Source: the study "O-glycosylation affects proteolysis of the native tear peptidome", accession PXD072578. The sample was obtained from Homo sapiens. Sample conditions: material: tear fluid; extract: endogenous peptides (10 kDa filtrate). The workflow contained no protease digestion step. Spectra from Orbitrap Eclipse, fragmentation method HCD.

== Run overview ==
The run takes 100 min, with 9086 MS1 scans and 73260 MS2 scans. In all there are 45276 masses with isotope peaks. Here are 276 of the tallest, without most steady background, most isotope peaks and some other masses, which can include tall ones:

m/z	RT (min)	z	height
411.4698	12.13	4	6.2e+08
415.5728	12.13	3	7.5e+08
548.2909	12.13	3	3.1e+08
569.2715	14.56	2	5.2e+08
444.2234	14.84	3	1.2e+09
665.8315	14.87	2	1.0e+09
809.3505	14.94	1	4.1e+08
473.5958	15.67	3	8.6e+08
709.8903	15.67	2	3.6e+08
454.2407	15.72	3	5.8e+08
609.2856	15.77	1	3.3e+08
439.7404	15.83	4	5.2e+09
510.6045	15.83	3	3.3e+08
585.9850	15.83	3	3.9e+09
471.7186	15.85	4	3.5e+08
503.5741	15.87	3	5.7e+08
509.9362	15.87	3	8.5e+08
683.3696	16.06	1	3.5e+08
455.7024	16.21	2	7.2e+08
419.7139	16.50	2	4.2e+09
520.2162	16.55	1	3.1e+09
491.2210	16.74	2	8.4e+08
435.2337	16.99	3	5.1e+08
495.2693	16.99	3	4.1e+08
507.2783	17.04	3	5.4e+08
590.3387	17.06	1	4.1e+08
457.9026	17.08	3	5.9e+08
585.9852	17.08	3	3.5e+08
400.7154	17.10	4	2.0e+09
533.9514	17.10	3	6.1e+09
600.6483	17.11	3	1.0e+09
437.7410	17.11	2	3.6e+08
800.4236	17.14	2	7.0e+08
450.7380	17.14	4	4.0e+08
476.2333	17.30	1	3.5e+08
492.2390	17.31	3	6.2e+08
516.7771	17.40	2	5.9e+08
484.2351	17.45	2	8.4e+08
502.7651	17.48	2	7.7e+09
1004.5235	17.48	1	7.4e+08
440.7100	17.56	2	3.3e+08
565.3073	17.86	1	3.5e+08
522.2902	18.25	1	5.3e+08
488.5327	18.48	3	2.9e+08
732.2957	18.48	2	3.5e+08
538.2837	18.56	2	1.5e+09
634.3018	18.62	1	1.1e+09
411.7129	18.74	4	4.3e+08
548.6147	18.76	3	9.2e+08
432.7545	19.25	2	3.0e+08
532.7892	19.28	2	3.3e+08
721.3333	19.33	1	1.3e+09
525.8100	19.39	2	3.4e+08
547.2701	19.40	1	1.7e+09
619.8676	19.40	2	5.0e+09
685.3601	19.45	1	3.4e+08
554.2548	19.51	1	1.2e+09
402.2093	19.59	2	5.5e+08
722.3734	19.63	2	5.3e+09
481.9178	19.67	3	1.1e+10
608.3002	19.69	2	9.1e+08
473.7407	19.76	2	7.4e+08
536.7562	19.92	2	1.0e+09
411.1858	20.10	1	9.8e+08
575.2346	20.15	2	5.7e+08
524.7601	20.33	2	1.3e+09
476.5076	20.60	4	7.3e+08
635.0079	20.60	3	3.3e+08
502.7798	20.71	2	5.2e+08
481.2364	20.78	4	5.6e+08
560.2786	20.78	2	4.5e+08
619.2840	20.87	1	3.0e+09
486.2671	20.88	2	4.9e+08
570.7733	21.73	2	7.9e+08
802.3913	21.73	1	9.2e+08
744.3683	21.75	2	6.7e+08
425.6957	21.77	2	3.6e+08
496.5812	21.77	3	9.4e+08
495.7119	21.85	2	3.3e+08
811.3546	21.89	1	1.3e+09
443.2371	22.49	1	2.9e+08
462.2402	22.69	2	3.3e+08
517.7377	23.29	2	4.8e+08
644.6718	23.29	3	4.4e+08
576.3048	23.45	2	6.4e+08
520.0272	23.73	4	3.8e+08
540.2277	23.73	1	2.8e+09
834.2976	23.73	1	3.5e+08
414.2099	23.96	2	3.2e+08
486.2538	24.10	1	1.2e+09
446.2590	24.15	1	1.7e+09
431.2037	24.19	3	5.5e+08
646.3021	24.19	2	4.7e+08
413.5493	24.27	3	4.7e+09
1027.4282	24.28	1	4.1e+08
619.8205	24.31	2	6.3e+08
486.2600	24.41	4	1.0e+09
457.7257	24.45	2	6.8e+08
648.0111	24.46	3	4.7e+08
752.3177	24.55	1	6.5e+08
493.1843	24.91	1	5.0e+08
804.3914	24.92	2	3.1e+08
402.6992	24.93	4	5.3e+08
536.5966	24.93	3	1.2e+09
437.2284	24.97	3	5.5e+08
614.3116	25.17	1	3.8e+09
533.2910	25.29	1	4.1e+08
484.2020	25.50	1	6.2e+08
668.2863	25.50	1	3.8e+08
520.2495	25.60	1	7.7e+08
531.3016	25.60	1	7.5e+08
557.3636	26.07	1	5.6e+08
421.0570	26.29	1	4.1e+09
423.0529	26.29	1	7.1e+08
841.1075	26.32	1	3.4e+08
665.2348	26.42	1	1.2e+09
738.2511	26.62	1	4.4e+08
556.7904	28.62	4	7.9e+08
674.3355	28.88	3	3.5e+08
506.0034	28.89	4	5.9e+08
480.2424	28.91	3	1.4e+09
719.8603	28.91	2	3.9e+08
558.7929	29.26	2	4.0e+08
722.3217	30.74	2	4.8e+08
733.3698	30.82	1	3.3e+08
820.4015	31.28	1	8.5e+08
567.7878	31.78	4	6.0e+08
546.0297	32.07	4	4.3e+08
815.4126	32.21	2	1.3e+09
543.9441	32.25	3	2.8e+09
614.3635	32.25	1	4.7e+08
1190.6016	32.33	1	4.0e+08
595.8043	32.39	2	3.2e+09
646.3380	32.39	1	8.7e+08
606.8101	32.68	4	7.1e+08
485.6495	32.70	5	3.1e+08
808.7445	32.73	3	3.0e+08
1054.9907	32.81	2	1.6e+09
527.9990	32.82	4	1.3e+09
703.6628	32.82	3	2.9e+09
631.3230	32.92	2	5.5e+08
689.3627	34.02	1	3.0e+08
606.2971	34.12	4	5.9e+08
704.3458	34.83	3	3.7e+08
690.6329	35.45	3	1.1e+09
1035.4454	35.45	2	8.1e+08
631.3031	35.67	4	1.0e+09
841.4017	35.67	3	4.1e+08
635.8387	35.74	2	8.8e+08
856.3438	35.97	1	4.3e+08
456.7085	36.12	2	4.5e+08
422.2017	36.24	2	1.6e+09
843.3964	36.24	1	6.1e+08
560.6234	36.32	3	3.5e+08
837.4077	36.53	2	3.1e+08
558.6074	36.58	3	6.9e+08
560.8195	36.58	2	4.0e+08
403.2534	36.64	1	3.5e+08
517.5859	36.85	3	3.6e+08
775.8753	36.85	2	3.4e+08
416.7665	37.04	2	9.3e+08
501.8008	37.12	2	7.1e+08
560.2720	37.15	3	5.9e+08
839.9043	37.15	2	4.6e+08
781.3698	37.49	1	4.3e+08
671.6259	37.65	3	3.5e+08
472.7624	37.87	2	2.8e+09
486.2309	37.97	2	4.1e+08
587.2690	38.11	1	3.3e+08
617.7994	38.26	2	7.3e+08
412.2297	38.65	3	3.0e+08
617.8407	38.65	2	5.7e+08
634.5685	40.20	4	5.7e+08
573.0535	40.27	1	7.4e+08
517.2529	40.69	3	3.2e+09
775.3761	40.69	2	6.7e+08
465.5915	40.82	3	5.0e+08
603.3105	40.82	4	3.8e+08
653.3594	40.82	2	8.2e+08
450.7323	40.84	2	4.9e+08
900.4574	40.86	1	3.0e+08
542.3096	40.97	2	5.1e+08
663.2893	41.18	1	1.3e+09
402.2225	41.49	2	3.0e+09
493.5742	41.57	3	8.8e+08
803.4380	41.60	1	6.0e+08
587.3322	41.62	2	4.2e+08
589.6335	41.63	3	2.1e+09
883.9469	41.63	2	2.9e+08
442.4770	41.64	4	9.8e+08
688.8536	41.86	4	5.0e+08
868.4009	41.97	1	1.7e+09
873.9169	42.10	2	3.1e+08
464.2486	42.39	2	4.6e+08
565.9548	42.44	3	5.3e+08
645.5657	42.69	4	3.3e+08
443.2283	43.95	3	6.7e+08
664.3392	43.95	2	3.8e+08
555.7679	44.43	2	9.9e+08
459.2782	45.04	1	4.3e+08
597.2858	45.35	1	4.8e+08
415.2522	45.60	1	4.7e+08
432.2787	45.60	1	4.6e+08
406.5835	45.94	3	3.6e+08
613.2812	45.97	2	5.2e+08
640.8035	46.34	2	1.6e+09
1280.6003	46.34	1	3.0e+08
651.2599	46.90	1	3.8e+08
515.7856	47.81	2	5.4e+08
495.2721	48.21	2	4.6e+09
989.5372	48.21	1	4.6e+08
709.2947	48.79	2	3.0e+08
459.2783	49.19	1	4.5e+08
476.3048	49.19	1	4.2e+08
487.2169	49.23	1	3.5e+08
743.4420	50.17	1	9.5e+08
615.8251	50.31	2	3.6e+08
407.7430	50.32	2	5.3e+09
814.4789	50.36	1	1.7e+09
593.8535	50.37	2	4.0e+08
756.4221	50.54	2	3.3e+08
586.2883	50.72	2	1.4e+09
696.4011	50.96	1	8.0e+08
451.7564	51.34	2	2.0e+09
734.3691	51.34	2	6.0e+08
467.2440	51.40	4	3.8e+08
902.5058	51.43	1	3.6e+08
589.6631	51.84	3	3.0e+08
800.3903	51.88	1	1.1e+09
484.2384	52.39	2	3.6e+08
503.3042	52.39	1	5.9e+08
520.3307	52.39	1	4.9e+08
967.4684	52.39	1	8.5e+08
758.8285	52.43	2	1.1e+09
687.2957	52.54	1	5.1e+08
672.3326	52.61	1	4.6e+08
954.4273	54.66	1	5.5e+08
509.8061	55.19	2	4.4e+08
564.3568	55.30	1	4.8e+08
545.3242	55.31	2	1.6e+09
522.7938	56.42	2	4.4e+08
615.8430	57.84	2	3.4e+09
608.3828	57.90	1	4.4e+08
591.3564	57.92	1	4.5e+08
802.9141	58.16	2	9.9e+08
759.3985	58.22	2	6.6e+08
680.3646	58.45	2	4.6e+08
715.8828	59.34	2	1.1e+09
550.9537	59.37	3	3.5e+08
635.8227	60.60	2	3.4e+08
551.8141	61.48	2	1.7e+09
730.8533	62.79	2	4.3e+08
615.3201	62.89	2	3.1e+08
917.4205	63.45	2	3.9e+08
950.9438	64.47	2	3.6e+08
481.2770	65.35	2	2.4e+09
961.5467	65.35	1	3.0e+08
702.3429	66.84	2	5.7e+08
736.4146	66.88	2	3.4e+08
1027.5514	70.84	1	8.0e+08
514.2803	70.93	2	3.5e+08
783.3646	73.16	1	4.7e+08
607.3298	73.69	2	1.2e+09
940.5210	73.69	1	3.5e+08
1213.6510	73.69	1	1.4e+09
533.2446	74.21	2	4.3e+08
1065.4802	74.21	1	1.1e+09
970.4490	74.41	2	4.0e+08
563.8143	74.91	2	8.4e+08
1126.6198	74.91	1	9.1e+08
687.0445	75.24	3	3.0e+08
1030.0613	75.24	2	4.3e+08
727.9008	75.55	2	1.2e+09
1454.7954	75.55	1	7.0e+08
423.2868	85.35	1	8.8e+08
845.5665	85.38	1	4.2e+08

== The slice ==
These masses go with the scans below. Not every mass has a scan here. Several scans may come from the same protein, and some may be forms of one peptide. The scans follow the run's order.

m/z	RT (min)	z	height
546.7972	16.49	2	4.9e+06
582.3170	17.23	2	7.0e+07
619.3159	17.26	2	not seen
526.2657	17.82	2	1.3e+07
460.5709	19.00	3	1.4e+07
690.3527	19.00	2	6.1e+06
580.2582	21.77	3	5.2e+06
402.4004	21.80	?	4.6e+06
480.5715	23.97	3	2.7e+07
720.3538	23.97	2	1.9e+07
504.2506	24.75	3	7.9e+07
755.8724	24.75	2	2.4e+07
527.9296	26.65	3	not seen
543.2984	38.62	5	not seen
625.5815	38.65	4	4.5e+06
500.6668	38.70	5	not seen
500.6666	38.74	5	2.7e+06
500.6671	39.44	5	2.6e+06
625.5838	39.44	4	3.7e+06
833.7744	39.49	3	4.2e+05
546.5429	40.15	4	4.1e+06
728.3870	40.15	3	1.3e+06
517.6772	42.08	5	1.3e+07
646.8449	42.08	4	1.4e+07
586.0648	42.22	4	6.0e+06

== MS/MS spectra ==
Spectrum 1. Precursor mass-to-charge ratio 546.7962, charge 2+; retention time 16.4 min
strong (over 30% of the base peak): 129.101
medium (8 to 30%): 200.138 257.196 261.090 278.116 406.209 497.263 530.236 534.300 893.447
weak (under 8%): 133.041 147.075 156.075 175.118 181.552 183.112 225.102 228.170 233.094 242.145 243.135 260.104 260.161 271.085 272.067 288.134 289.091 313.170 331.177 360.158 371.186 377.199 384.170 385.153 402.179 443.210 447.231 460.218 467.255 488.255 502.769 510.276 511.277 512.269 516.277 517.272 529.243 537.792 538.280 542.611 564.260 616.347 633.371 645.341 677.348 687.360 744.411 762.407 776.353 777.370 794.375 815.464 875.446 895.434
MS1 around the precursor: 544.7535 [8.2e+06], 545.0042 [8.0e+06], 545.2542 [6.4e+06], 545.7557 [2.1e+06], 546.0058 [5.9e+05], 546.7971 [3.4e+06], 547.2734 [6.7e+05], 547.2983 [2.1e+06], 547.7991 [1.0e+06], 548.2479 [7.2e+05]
Plausible peptides:
- AKMEVKKC(+57.02)V (confidence 0.99)
Marked peaks: 893.447 -> y7, 200.138 -> b2, 278.116 -> y2, 406.209 -> y3, 534.300 -> y4, 762.407 -> y6, 488.255 -> b8^2+, 511.277 -> y8^2+, 633.371 -> y5, 360.158 -> MEV internal, 331.177 -> b3, 616.347 -> y5-NH3, 447.231 -> y7^2+, 460.218 -> b4, 183.112 -> b2-NH3, 538.280 -> precursor-NH3^2+, 537.792 -> precursor-H2O^2+, 313.170 -> b3-H2O, 815.464 -> b7, 744.411 -> y6-H2O, 133.041 -> imm. C(cam), 260.104 -> y2-H2O, 502.769 -> y8-NH3^2+, 517.272 -> y4-NH3, 875.446 -> y7-H2O

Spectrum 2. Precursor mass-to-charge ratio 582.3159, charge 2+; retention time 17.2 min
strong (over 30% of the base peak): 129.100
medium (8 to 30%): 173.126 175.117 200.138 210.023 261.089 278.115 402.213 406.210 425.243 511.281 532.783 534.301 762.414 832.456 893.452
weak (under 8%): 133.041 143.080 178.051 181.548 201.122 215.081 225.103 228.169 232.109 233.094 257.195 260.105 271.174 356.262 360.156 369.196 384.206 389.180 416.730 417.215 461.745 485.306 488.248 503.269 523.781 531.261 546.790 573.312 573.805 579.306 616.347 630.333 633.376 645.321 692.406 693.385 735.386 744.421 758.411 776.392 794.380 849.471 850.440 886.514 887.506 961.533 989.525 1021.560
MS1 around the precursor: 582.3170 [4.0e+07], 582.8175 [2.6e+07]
Against scan 1, the neutral mass is about 71.04 Da heavier. Shared peaks include that scan's y2, y3, y4, y5, y6, y7 and y8^2+. Moved by the same mass, divided by the ion's charge: scan 1's b2 to 271.174 (b3 here), b3 to 402.213 (b4 here), b4 to 531.261 (b5 here), b7 to 886.514 (b8 here), b8^2+ to 523.781 (b9^2+ here).
Plausible peptides:
- AAKMEVKKC(+57.02)V (confidence 0.99)
Marked peaks: 278.115 -> y2, 893.452 -> y7, 511.281 -> y8^2+, 534.301 -> y4, 406.210 -> y3, 402.213 -> b4, 762.414 -> y6, 633.376 -> y5, 531.261 -> b5, 616.347 -> y5-NH3, 573.805 -> precursor-NH3^2+, 630.333 -> b6, 360.156 -> MEV internal, 523.781 -> b9^2+, 488.248 -> KMEV internal, 384.206 -> b4-H2O, 260.105 -> y2-H2O, 271.174 -> b3, 133.041 -> imm. C(cam), 143.080 -> b2, 573.312 -> precursor-H2O^2+, 356.262 -> VKK internal, 744.421 -> y6-H2O, 1021.560 -> y8, 546.790 -> y9^2+, 485.306 -> EVKK internal, 886.514 -> b8, 389.180 -> y3-NH3, 758.411 -> b7

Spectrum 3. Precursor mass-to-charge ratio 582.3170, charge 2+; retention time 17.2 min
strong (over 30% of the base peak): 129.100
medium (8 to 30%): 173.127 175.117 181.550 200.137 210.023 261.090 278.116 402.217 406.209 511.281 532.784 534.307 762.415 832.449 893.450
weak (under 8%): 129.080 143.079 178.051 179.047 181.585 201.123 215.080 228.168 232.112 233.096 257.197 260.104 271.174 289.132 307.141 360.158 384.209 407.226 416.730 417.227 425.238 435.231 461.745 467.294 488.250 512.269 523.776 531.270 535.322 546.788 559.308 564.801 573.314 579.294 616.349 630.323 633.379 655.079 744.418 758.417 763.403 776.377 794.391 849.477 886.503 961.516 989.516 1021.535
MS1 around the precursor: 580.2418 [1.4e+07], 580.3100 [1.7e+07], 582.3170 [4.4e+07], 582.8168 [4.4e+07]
The same precursor as scan 2 and at about the same time. Shared peaks include scan 2's y2, y3, y4, y5, y6, y7, y8^2+ and y9^2+.
Plausible peptides:
- AAKMEVKKC(+57.02)V (confidence 0.99)
Marked peaks: 893.450 -> y7, 278.116 -> y2, 511.281 -> y8^2+, 406.209 -> y3, 762.415 -> y6, 534.307 -> y4, 402.217 -> b4, 616.349 -> y5-NH3, 573.314 -> precursor-H2O^2+, 744.418 -> y6-H2O, 630.323 -> b6, 633.379 -> y5, 360.158 -> MEV internal, 260.104 -> y2-H2O, 488.250 -> KMEV internal, 886.503 -> b8, 523.776 -> b9^2+, 271.174 -> b3, 143.079 -> b2, 384.209 -> b4-H2O, 546.788 -> y9^2+, 1021.535 -> y8, 417.227 -> KKC(+57.02) internal, 758.417 -> b7

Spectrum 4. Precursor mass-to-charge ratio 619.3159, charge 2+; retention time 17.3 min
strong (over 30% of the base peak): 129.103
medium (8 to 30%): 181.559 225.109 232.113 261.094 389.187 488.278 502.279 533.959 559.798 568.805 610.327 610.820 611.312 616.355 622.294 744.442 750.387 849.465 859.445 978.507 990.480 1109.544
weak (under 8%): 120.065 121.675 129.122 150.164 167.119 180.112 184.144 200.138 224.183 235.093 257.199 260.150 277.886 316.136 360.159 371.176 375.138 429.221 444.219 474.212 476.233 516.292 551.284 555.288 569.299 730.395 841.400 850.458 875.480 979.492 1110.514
Plausible peptides:
- KMEVKKC(+57.02)VDT (confidence 0.99)
Marked peaks: 559.798 -> b9^2+, 978.507 -> y8, 1109.544 -> y9, 750.387 -> y6, 610.820 -> precursor-NH3^2+, 502.279 -> b8^2+, 849.465 -> y7, 744.442 -> b6, 622.294 -> y5, 610.327 -> precursor-H2O^2+, 616.355 -> b5, 389.187 -> b3, 375.138 -> C(+57.02)VD internal, 235.093 -> y2, 551.284 -> b9-NH3^2+, 444.219 -> b7-NH3^2+, 371.176 -> b3-H2O, 360.159 -> MEV internal, 120.065 -> y1, 260.150 -> b2

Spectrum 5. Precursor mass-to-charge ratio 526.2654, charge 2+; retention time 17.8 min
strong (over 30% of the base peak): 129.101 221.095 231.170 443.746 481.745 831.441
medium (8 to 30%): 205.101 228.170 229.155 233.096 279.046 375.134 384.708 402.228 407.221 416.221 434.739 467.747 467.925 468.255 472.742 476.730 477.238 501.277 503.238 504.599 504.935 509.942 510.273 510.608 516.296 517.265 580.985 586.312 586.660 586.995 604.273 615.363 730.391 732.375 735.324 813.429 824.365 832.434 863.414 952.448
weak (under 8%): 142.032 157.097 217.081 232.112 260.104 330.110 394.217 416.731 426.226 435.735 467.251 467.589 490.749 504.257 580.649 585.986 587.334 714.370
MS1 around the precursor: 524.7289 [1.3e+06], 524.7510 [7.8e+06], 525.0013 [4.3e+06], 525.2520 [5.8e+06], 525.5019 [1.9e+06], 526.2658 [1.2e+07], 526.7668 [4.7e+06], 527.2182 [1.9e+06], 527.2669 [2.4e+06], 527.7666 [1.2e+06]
Plausible peptides:
- VKKC(+57.02)VDTMA (confidence 0.99)
Marked peaks: 831.441 -> b7, 221.095 -> y2, 481.745 -> b8^2+, 824.365 -> y7, 730.391 -> b6, 416.221 -> b7^2+, 472.742 -> b8-H2O^2+, 407.221 -> b7-H2O^2+, 813.429 -> b7-H2O, 615.363 -> b5, 228.170 -> b2, 517.265 -> precursor-H2O^2+, 516.296 -> b4, 375.134 -> C(+57.02)VD internal, 952.448 -> y8, 476.730 -> y8^2+

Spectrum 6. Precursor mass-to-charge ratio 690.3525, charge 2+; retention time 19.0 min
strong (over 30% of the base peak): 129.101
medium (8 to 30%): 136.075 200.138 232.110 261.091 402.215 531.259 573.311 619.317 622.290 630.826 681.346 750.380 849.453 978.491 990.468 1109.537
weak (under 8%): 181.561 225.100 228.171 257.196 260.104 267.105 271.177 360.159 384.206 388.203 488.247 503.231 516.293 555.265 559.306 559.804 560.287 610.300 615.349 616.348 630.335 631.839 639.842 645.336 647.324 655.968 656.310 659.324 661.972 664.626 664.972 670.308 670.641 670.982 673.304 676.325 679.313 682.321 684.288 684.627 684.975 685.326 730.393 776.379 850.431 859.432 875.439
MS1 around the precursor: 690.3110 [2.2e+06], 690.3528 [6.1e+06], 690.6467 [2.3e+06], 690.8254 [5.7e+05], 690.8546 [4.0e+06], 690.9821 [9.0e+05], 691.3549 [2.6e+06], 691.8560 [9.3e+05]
Against scan 4, the neutral mass is about 142.07 Da heavier. Recurring here: scan 4's y5, y6, y7, y8 and y9. Moved by the same mass, divided by the ion's charge: scan 4's b2 to 402.215 (b4 here), b3 to 531.259 (b5 here), b8^2+ to 573.311 (b10^2+ here), b9^2+ to 630.826 (b11^2+ here).
Plausible peptides:
- AAKMEVKKC(+57.02)VDT (confidence 0.99)
Marked peaks: 630.826 -> b11^2+, 1109.537 -> y9, 622.290 -> y5, 619.317 -> y10^2+, 402.215 -> b4, 573.311 -> b10^2+, 750.380 -> y6, 978.491 -> y8, 849.453 -> y7, 531.259 -> b5, 681.346 -> precursor-H2O^2+, 630.335 -> b6, 384.206 -> b4-H2O, 271.177 -> b3, 516.293 -> VKKC(+57.02) internal, 388.203 -> KC(+57.02)V internal, 503.231 -> KC(+57.02)VD internal, 555.265 -> y9^2+, 360.159 -> MEV internal

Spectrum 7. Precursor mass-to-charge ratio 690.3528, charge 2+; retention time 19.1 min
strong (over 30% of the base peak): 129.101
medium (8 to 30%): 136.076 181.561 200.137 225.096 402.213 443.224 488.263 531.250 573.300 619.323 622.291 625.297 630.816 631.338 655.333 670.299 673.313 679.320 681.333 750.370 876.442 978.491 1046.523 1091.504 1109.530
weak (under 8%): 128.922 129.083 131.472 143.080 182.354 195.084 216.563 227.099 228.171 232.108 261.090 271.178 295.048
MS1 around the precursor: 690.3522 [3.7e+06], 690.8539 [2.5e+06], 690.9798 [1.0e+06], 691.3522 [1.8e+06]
Same precursor as scan 6 and at about the same time. The peaks in common include scan 6's b5, b10^2+, b11^2+, y5, y6, y8, y9 and y10^2+.
Plausible peptides:
- AAKMEVKKC(+57.02)VDT (confidence 0.99)
Marked peaks: 978.491 -> y8, 622.291 -> y5, 750.370 -> y6, 681.333 -> precursor-H2O^2+, 1109.530 -> y9, 573.300 -> b10^2+, 402.213 -> b4, 619.323 -> y10^2+, 630.816 -> b11^2+, 531.250 -> b5, 1046.523 -> b9, 1091.504 -> y9-H2O, 271.178 -> b3, 143.080 -> b2

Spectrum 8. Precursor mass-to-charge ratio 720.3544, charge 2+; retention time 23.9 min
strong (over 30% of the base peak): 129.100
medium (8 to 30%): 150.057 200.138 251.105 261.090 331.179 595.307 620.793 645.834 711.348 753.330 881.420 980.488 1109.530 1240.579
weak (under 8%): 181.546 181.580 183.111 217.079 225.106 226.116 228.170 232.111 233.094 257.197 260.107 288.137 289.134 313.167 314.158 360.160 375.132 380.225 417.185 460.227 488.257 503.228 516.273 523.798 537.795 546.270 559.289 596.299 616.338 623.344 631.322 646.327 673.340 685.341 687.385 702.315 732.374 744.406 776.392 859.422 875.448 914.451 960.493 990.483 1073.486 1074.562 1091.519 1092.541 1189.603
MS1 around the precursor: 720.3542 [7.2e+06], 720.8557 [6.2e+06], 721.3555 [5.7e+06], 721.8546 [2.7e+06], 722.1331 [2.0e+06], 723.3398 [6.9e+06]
Relative to scan 1, this peptide measures about 347.12 Da heavier. The peaks in common include scan 1's b2, b3, b4 and b8^2+. Moved by the same mass: scan 1's y3 to 753.330 (y6 here), y4 to 881.420 (y7 here), y5 to 980.488 (y8 here), y6 to 1109.530 (y9 here), y7 to 1240.579 (y10 here).
Plausible peptides:
- AKMEVKKC(+57.02)VDTM (confidence 0.99)
Marked peaks: 200.138 -> b2, 1240.579 -> y10, 881.420 -> y7, 261.090 -> ME internal, 753.330 -> y6, 1109.530 -> y9, 980.488 -> y8, 595.307 -> b10^2+, 251.105 -> y2, 620.793 -> y10^2+, 331.179 -> b3, 645.834 -> b11^2+, 150.057 -> y1, 711.348 -> precursor-H2O^2+, 1091.519 -> y9-H2O, 232.111 -> C(+57.02)V-CO internal, 360.160 -> MEV internal, 559.289 -> b5, 460.227 -> b4, 228.170 -> VK internal, 537.795 -> b9^2+, 1189.603 -> b10, 183.111 -> b2-NH3, 233.094 -> y2-H2O, 503.228 -> KC(+57.02)VD internal, 260.107 -> C(+57.02)V internal, 313.167 -> b3-H2O, 257.197 -> KK internal, 488.257 -> b8^2+, 687.385 -> b6, 375.132 -> C(+57.02)VD internal, 546.270 -> y9-H2O^2+, 289.134 -> KC(+57.02) internal

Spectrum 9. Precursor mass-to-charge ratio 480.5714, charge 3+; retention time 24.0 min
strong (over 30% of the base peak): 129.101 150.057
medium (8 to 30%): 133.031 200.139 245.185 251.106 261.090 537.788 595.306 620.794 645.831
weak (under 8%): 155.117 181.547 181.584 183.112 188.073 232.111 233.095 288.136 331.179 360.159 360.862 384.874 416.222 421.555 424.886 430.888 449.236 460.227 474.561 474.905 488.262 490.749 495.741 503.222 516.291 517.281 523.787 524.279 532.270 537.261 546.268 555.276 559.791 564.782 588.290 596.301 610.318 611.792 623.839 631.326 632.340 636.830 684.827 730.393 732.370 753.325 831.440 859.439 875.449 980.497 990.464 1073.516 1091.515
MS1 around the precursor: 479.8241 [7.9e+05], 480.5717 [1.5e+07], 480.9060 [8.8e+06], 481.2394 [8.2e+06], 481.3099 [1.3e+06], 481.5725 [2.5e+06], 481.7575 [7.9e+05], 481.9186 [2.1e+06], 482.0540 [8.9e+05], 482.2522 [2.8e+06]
The same neutral mass as scan 8, at another charge and at about the same time. Shared peaks include scan 8's b9^2+, b10^2+, b11^2+, y1, y2, y6, y8 and y10^2+.
Plausible peptides:
- AKMEVKKC(+57.02)VDTM (confidence 0.99)
Marked peaks: 150.057 -> y1, 620.794 -> y10^2+, 200.139 -> b2, 261.090 -> ME internal, 251.106 -> y2, 645.831 -> b11^2+, 595.306 -> b10^2+, 537.788 -> b9^2+, 1091.515 -> y9-H2O, 233.095 -> y2-H2O, 611.792 -> y10-H2O^2+, 636.830 -> b11-H2O^2+, 460.227 -> b4, 488.262 -> b8^2+, 331.179 -> b3, 183.112 -> b2-NH3, 546.268 -> y9-H2O^2+, 490.749 -> y8^2+, 360.159 -> MEV internal, 474.905 -> precursor-NH3^3+, 555.276 -> y9^2+, 474.561 -> precursor-H2O^3+, 753.325 -> y6, 684.827 -> y11^2+, 980.497 -> y8

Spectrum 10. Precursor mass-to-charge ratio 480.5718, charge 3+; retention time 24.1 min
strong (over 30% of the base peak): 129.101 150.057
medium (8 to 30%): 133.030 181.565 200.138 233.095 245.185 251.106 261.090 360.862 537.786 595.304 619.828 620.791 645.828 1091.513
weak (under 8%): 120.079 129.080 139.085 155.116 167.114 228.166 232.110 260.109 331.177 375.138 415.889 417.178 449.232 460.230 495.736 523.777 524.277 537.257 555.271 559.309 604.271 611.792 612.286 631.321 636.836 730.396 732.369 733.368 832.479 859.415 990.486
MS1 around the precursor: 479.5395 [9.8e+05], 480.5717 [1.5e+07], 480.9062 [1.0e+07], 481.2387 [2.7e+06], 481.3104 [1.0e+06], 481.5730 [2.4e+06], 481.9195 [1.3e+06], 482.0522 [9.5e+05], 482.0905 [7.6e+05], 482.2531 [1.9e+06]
Same neutral mass as scan 8, at another charge and at about the same time. The peaks in common include that scan's b3, b4, b9^2+, b10^2+, b11^2+, y1, y2 and y10^2+.
Plausible peptides:
- AKMEVKKC(+57.02)VDTM (confidence 0.99)
Marked peaks: 150.057 -> y1, 620.791 -> y10^2+, 200.138 -> b2, 251.106 -> y2, 1091.513 -> y9-H2O, 537.786 -> b9^2+, 595.304 -> b10^2+, 233.095 -> y2-H2O, 645.828 -> b11^2+, 612.286 -> y10-NH3^2+, 331.177 -> b3, 460.230 -> b4, 611.792 -> y10-H2O^2+, 636.836 -> b11-H2O^2+, 555.271 -> y9^2+

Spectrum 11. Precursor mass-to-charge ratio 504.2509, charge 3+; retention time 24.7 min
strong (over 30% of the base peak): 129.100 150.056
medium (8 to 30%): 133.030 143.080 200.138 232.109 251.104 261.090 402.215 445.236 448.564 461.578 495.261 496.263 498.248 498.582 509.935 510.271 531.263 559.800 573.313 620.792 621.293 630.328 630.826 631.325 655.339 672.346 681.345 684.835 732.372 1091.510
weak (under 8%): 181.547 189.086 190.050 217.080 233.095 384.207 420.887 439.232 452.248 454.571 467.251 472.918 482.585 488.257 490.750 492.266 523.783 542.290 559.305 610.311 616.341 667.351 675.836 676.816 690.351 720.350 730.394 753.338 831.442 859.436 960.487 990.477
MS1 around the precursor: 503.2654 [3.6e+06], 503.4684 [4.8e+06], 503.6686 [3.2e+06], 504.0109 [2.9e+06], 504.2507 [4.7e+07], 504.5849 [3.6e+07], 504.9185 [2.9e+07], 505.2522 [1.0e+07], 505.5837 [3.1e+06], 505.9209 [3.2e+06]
Against scan 8, the neutral mass is about 71.04 Da heavier. Recurring here: scan 8's y1, y2, y6 and y10^2+. Shifted by that mass, divided by the ion's charge: scan 8's b3 to 402.215 (b4 here), b4 to 531.263 (b5 here), b5 to 630.328 (b6 here), b8^2+ to 523.783 (b9^2+ here), b9^2+ to 573.313 (b10^2+ here).
Plausible peptides:
- AAKMEVKKC(+57.02)VDTM (confidence 0.99)
Marked peaks: 150.056 -> y1, 631.325 -> b11^2+ iso1, 251.104 -> y2, 630.826 -> b11^2+, 681.345 -> b12^2+, 498.582 -> precursor-NH3^3+, 684.835 -> y11^2+, 531.263 -> b5, 498.248 -> precursor-H2O^3+, 402.215 -> b4, 573.313 -> b10^2+, 630.328 -> b6, 200.138 -> AK internal, 261.090 -> ME internal, 672.346 -> b12-H2O^2+, 143.080 -> b2, 621.293 -> y10^2+ iso1, 1091.510 -> y9-H2O, 620.792 -> y10^2+, 384.207 -> b4-H2O, 488.257 -> KMEV internal, 490.750 -> y8^2+, 233.095 -> y2-H2O, 523.783 -> b9^2+, 720.350 -> y12^2+, 753.338 -> y6, 217.080 -> DT internal, 189.086 -> DT-CO internal, 675.836 -> y11-H2O^2+

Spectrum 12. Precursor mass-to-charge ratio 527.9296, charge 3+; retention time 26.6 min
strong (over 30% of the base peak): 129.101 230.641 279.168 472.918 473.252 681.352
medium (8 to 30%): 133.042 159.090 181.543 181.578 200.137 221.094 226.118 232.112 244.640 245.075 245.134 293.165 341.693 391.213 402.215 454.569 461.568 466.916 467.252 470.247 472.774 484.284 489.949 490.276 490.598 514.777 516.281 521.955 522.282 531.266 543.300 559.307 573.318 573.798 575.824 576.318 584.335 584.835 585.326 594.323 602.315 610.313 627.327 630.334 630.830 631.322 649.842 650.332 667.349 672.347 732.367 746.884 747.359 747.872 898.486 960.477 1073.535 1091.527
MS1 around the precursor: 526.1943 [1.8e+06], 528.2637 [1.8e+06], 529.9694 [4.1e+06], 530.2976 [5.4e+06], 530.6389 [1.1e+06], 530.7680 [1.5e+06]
Compared with scan 11, the neutral mass is about 71.04 Da heavier. Shared peaks include scan 11's b4, b5, b6, b10^2+, b11^2+ and b12^2+. Moved by the same mass: that scan's y1 to 221.094 (y2 here).
Plausible peptides:
- AAKMEVKKC(+57.02)VDTMA (confidence 0.99)
Marked peaks: 681.352 -> b12^2+, 221.094 -> y2, 630.830 -> b11^2+, 531.266 -> b5, 672.347 -> b12-H2O^2+, 630.334 -> b6, 746.884 -> b13^2+, 402.215 -> b4, 573.318 -> b10^2+, 747.359 -> y13-NH3^2+, 514.777 -> b9-H2O^2+

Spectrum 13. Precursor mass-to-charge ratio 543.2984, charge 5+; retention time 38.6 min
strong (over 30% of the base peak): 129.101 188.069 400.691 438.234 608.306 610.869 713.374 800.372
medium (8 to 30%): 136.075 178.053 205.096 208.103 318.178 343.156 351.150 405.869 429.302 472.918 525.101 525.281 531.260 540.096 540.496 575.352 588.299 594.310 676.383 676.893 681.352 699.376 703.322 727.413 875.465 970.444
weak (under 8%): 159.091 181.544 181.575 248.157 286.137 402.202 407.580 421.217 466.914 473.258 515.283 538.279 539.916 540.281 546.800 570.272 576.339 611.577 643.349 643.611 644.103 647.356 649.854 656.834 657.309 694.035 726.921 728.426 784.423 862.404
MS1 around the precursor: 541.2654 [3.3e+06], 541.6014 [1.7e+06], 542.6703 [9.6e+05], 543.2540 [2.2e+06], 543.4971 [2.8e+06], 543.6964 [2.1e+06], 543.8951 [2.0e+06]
Plausible peptides:
- AAKMEVKKC(+57.02)VDTMAYEKRVLITK (confidence 0.90)
Marked peaks: 610.869 -> y10^2+, 129.101 -> y1-H2O, 575.352 -> y9^2+, 676.383 -> y11^2+, 136.075 -> imm. Y, 681.352 -> b12^2+, 429.302 -> y7^2+, 531.260 -> b5, 248.157 -> y2, 726.921 -> y12^2+, 784.423 -> y13^2+, 407.580 -> y10^3+

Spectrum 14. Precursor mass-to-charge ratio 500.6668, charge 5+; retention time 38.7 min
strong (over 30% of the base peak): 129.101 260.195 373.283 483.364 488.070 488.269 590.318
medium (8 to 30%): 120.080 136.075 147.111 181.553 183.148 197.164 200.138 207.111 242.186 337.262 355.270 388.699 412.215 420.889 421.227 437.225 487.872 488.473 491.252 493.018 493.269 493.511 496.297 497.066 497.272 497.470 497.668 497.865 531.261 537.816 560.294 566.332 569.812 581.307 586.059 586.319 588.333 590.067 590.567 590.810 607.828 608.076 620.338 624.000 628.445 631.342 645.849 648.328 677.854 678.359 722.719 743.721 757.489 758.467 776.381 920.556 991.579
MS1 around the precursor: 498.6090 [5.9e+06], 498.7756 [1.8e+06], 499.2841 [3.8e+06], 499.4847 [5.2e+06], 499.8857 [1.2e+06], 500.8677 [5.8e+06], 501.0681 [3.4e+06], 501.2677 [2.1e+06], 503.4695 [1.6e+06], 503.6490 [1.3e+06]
Relative to scan 13, this peptide measures about 213.16 Da lighter. The peaks in common include scan 13's b5. Shifted by that mass, divided by the ion's charge: scan 13's y11^2+ to 569.812 (y9^2+ here), y12^2+ to 620.338 (y10^2+ here), y13^2+ to 677.854 (y11^2+ here).
Plausible peptides:
- AAKMEVKKC(+57.02)VDTM(+15.99)AYEKRVLI (confidence 0.99)
Marked peaks: 136.075 -> imm. Y, 620.338 -> y10^2+, 531.261 -> b5, 496.297 -> y8^2+, 757.489 -> y6, 628.445 -> y5, 497.470 -> precursor-NH3^5+ iso1, 920.556 -> y7, 497.272 -> precursor-NH3^5+, 569.812 -> y9^2+, 743.721 -> y18^3+, 497.066 -> precursor-H2O^5+, 497.668 -> precursor-NH3^5+ iso2, 581.307 -> y14^3+, 537.816 -> y9-CH4SO^2+, 678.359 -> y11^2+ iso1, 991.579 -> y8, 624.000 -> y15^3+, 421.227 -> b11^3+ iso1, 677.854 -> y11^2+, 420.889 -> b11^3+, 497.865 -> precursor-NH3^5+ iso3, 645.849 -> y11-CH4SO^2+

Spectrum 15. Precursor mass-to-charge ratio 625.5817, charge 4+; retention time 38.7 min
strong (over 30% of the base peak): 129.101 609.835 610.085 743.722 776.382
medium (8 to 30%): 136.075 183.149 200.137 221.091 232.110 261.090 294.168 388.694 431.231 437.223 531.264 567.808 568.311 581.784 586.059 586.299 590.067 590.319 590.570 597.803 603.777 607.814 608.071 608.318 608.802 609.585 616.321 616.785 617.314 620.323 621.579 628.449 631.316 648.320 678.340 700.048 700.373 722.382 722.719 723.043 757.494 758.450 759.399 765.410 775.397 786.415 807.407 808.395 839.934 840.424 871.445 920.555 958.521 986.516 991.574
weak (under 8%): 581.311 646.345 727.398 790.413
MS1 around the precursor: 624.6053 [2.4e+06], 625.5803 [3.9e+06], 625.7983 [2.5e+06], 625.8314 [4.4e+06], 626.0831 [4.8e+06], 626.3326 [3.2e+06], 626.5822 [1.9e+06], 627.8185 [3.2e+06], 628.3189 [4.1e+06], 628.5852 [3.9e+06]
The same neutral mass as scan 14, in a different charge state and at about the same time. Recurring here: scan 14's b5, y5, y6, y7, y8, y14^3+ and y18^3+.
Plausible peptides:
- AAKMEVKKC(+57.02)VDTM(+15.99)AYEKRVLI (confidence 0.99)
Marked peaks: 609.835 -> precursor-CH4SO^4+ iso1, 743.722 -> y18^3+, 610.085 -> precursor-CH4SO^4+ iso2, 757.494 -> y6, 609.585 -> precursor-CH4SO^4+, 590.570 -> y19^4+ iso2, 807.407 -> y13^2+, 628.449 -> y5, 136.075 -> imm. Y, 590.067 -> y19^4+, 920.555 -> y7, 590.319 -> y19^4+ iso1, 786.415 -> y19^3+, 991.574 -> y8, 871.445 -> y14^2+, 531.264 -> b5, 700.048 -> y17^3+, 727.398 -> y12^2+, 581.311 -> y14^3+

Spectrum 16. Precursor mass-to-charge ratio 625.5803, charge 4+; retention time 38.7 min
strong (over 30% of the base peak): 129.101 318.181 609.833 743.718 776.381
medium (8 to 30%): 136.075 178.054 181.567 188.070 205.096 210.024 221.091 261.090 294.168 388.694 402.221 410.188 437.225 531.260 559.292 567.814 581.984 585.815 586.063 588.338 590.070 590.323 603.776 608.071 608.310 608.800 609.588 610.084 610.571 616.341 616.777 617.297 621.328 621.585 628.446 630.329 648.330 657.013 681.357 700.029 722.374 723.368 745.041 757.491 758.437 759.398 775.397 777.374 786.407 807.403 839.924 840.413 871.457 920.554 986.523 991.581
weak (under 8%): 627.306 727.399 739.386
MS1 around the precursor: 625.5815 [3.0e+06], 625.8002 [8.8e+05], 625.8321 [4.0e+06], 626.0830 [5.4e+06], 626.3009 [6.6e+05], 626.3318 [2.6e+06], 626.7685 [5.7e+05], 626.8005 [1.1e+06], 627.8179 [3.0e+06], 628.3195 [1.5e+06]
Same neutral mass as scan 14, at another charge and at about the same time. The peaks in common include scan 14's b5, y5, y6, y7, y8 and y18^3+.
Plausible peptides:
- AAKMEVKKC(+57.02)VDTM(+15.99)AYEKRVLI (confidence 0.99)
Marked peaks: 743.718 -> y18^3+, 757.491 -> y6, 991.581 -> y8, 786.407 -> y19^3+, 920.554 -> y7, 136.075 -> imm. Y, 628.446 -> y5, 807.403 -> y13^2+, 621.328 -> precursor-NH3^4+, 531.260 -> b5, 758.437 -> b7, 681.357 -> b12^2+, 871.457 -> y14^2+, 700.029 -> y17^3+, 657.013 -> y16^3+, 402.221 -> b4, 630.329 -> b6, 727.399 -> y12^2+

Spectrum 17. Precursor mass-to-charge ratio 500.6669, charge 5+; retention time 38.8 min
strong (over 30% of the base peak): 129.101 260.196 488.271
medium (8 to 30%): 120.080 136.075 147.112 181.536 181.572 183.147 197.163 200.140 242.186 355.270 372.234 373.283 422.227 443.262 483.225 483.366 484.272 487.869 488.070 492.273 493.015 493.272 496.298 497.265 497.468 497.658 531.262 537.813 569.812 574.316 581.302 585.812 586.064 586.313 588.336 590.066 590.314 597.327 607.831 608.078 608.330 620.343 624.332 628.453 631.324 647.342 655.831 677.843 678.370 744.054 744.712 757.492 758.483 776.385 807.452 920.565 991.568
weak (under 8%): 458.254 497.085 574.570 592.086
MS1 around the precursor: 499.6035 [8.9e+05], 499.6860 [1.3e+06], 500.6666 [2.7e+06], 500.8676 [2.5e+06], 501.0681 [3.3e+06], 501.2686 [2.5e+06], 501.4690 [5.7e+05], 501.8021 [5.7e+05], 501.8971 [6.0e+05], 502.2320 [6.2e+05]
The same neutral mass as scan 15, in a different charge state and at about the same time. The peaks in common include that scan's b5, y5, y6, y7 and y14^3+.
Plausible peptides:
- AAKMEVKKC(+57.02)VDTM(+15.99)AYEKRVLI (confidence 0.90)
Marked peaks: 488.271 -> precursor-CH4SO^5+ iso2, 487.869 -> precursor-CH4SO^5+, 136.075 -> imm. Y, 757.492 -> y6, 496.298 -> y8^2+, 488.070 -> precursor-CH4SO^5+ iso1, 531.262 -> b5, 628.453 -> y5, 620.343 -> y10^2+, 920.565 -> y7, 497.265 -> precursor-NH3^5+, 569.812 -> y9^2+, 497.468 -> precursor-NH3^5+ iso1, 677.843 -> y11^2+, 581.302 -> y14^3+

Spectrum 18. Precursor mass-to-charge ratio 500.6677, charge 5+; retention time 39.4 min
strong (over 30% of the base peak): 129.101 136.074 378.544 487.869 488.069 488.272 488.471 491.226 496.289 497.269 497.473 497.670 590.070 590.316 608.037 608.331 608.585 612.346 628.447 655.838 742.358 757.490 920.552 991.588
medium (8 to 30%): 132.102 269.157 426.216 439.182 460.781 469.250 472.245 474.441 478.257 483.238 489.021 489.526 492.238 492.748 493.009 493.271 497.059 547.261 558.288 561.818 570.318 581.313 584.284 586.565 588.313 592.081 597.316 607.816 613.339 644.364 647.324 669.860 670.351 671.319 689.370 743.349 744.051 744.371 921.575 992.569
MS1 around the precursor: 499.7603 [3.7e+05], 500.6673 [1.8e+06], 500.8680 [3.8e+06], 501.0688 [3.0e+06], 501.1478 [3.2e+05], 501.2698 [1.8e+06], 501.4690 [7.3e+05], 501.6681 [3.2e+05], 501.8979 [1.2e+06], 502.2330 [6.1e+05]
Same precursor as scan 17. A modification may sit on another residue here, which would move the fragments between the two sites. The peaks in common include that scan's y5, y6 and y7.
Plausible peptides:
- AAKM(+15.99)EVKKC(+57.02)VDTMAYEKRVLI (confidence 0.90)
Marked peaks: 488.272 -> precursor-CH4SO^5+ iso2, 136.074 -> imm. Y, 488.069 -> precursor-CH4SO^5+ iso1, 612.346 -> y10^2+, 497.269 -> precursor-NH3^5+, 497.473 -> precursor-NH3^5+ iso1, 628.447 -> y5, 757.490 -> y6, 991.588 -> y8, 920.552 -> y7, 488.471 -> precursor-CH4SO^5+ iso3, 497.670 -> precursor-NH3^5+ iso2, 487.869 -> precursor-CH4SO^5+, 669.860 -> y11^2+, 426.216 -> b11^3+, 561.818 -> y9^2+, 460.781 -> y7^2+, 497.059 -> precursor-H2O^5+, 547.261 -> b5, 581.313 -> b10^2+, 132.102 -> y1

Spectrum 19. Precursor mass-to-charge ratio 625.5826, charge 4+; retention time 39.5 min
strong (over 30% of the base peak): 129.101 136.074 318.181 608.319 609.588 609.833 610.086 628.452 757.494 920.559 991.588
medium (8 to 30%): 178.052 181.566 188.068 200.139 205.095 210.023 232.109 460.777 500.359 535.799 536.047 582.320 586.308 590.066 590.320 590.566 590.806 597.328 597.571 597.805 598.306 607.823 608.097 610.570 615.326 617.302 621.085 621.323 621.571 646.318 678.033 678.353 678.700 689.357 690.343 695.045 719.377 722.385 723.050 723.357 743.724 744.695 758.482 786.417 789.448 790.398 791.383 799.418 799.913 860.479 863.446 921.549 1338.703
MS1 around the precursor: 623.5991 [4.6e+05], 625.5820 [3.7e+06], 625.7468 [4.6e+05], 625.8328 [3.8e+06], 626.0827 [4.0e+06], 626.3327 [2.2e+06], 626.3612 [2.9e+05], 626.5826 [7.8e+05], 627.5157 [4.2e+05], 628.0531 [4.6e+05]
The same neutral mass as scan 18, in a different charge state and at about the same time. The peaks in common include that scan's y5, y6, y7, y7^2+ and y8.
Plausible peptides:
- AAKM(+15.99)EVKKC(+57.02)VDTMAYEKRVLI (confidence 0.99)
Marked peaks: 610.086 -> precursor-CH4SO^4+ iso2, 609.833 -> precursor-CH4SO^4+ iso1, 609.588 -> precursor-CH4SO^4+, 920.559 -> y7, 991.588 -> y8, 136.074 -> imm. Y, 628.452 -> y5, 757.494 -> y6, 590.320 -> y19^4+ iso1, 590.566 -> y19^4+ iso2, 786.417 -> y19^3+, 799.913 -> y13^2+ iso1, 790.398 -> b14^2+, 590.066 -> y19^4+, 799.418 -> y13^2+, 863.446 -> y14^2+, 460.777 -> y7^2+, 743.724 -> y18^3+, 607.823 -> y20^4+, 621.571 -> precursor-NH3^4+ iso1, 500.359 -> y4, 621.085 -> precursor-H2O^4+, 689.357 -> b12^2+, 1338.703 -> y11, 621.323 -> precursor-NH3^4+, 646.318 -> b6

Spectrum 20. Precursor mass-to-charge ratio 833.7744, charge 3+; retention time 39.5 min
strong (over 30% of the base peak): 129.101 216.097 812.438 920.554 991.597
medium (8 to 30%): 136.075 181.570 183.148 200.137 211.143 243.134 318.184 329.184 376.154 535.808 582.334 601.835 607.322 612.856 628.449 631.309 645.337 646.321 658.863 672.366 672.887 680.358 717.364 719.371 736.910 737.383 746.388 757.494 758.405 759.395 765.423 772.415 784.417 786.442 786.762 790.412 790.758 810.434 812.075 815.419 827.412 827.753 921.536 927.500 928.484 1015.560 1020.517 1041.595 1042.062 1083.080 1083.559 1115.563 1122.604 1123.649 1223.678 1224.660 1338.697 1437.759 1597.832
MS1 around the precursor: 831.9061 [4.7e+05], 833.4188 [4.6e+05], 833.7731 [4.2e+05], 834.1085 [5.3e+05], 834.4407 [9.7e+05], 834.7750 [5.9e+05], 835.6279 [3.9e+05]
Same neutral mass as scan 19, at another charge and at about the same time. Recurring here: scan 19's b6, y5, y6, y7, y8 and y11.
Plausible peptides:
- AAKM(+15.99)EVKKC(+57.02)VDTMAYEKRVLI (confidence 0.90)
Marked peaks: 991.597 -> y8, 812.438 -> precursor-CH4SO^3+, 920.554 -> y7, 1223.678 -> y10, 628.449 -> y5, 790.412 -> y13-H2O^2+, 757.494 -> y6, 1338.697 -> y11, 927.500 -> y15^2+, 646.321 -> b6, 1437.759 -> y12, 136.075 -> imm. Y, 376.154 -> M(+15.99)EV internal

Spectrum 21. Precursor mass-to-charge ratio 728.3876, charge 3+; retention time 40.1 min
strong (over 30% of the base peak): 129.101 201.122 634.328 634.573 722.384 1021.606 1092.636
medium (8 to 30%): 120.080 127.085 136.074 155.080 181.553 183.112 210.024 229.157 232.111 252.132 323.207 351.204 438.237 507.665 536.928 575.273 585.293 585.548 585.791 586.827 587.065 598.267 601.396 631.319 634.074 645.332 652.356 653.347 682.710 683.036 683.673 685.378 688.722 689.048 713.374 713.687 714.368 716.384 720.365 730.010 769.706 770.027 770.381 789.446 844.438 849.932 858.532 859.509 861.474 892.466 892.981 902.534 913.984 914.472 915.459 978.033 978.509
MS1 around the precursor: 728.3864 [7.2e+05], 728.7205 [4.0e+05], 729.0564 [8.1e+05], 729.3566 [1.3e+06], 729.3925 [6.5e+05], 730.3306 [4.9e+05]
Plausible peptides:
- EVKKC(+57.02)VDTMAYEKRVLIT (confidence 0.90)
Marked peaks: 722.384 -> precursor-H2O^3+, 1092.636 -> y9, 1021.606 -> y8, 201.122 -> a2, 858.532 -> y7, 913.984 -> y15^2+, 652.356 -> y16^3+, 645.332 -> b5, 849.932 -> y14^2+, 136.074 -> imm. Y, 978.033 -> y16^2+, 685.378 -> y17^3+, 601.396 -> y5

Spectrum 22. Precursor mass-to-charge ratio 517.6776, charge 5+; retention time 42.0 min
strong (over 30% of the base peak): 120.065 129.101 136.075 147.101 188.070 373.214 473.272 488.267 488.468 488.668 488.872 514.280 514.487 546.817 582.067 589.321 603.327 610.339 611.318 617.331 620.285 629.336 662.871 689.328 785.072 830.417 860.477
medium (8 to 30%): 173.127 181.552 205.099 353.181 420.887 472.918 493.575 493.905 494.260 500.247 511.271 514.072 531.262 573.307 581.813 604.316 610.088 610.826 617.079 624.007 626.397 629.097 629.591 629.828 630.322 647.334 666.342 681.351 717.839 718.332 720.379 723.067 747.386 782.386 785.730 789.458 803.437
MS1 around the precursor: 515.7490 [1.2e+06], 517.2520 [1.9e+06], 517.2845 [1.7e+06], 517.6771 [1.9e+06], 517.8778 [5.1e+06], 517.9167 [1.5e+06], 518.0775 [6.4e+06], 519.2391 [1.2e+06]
Relative to scan 13, the neutral mass is about 128.10 Da lighter. Recurring here: that scan's b5 and b12^2+. Moved by the same mass, divided by the ion's charge: scan 13's y10^2+ to 546.817 (y9^2+ here), y12^2+ to 662.871 (y11^2+ here), y13^2+ to 720.379 (y12^2+ here).
Plausible peptides:
- AAKMEVKKC(+57.02)VDTMAYEKRVLIT (confidence 0.90)
Marked peaks: 120.065 -> y1, 546.817 -> y9^2+, 514.280 -> precursor-NH3^5+, 136.075 -> imm. Y, 662.871 -> y11^2+, 420.887 -> b11^3+, 531.262 -> b5, 514.072 -> precursor-H2O^5+, 681.351 -> b12^2+, 630.322 -> b6, 720.379 -> y12^2+, 782.386 -> b14^2+, 573.307 -> b10^2+

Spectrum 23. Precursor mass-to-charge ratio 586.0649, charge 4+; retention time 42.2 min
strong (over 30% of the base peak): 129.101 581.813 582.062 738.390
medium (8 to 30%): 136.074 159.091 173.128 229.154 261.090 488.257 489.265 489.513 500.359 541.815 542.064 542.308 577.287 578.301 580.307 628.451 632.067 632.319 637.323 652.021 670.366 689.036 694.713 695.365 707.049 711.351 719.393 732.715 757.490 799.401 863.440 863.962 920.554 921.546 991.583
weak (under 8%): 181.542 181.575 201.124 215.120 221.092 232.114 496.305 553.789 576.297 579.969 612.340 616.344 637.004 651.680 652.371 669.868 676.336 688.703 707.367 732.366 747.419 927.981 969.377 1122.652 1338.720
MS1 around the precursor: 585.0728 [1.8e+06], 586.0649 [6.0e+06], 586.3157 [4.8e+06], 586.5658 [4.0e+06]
Against scan 16, the neutral mass is about 158.06 Da lighter. The peaks in common include that scan's y5, y6, y7 and y8.
Plausible peptides:
- KMEVKKC(+57.02)VDTMAYEKRVLI (confidence 0.99)
Marked peaks: 582.062 -> precursor-NH3^4+ iso1, 581.813 -> precursor-NH3^4+, 738.390 -> y18^3+, 757.490 -> y6, 628.451 -> y5, 920.554 -> y7, 991.583 -> y8, 136.074 -> imm. Y, 694.713 -> y17^3+, 711.351 -> b12^2+, 799.401 -> y13^2+, 670.366 -> y11^2+ iso1, 863.440 -> y14^2+, 488.257 -> b4, 500.359 -> y4, 719.393 -> y12^2+, 669.868 -> y11^2+, 612.340 -> y10^2+, 616.344 -> b5, 1122.652 -> y9, 496.305 -> y8^2+, 1338.720 -> y11

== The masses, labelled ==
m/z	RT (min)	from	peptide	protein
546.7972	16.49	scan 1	AKMEVKKC(+57.02)V	SCGB1D1
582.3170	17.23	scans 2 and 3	AAKMEVKKC(+57.02)V	SCGB1D1
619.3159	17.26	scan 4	KMEVKKC(+57.02)VDT	SCGB1D1
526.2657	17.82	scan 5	VKKC(+57.02)VDTMA	SCGB1D1
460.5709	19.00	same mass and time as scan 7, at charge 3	AAKMEVKKC(+57.02)VDT	SCGB1D1
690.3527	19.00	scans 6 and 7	AAKMEVKKC(+57.02)VDT	SCGB1D1
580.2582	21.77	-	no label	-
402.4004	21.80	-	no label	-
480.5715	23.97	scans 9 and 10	AKMEVKKC(+57.02)VDTM	SCGB1D1
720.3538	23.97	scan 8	AKMEVKKC(+57.02)VDTM	SCGB1D1
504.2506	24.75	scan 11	AAKMEVKKC(+57.02)VDTM	SCGB1D1
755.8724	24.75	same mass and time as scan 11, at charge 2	AAKMEVKKC(+57.02)VDTM	SCGB1D1
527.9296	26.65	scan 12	AAKMEVKKC(+57.02)VDTMA	SCGB1D1
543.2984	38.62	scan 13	AAKMEVKKC(+57.02)VDTMAYEKRVLITK	SCGB1D1
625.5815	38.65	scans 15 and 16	AAKMEVKKC(+57.02)VDTM(+15.99)AYEKRVLI	SCGB1D1
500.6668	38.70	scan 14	AAKMEVKKC(+57.02)VDTM(+15.99)AYEKRVLI	SCGB1D1
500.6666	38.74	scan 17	AAKMEVKKC(+57.02)VDTM(+15.99)AYEKRVLI	SCGB1D1
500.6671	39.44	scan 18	AAKM(+15.99)EVKKC(+57.02)VDTMAYEKRVLI	SCGB1D1
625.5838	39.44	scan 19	AAKM(+15.99)EVKKC(+57.02)VDTMAYEKRVLI	SCGB1D1
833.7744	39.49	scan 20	AAKM(+15.99)EVKKC(+57.02)VDTMAYEKRVLI	SCGB1D1
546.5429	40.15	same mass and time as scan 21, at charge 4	EVKKC(+57.02)VDTMAYEKRVLIT	SCGB1D1
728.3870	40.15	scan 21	EVKKC(+57.02)VDTMAYEKRVLIT	SCGB1D1
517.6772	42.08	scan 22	AAKMEVKKC(+57.02)VDTMAYEKRVLIT	SCGB1D1
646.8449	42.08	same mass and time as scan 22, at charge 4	AAKMEVKKC(+57.02)VDTMAYEKRVLIT	SCGB1D1
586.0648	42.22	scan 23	KMEVKKC(+57.02)VDTMAYEKRVLI	SCGB1D1

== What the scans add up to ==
- Scans 1, 2, 3, 4, 5, 6, 7, 8, 9, 10, 11, 12, 13, 14, 15, 16, 17, 18, 19, 20, 21, 22 and 23: 13 peptides of Secretoglobin family 1D member 1 (SCGB1D1, O95968). These scans cover residues 57-79 of its 90 residues.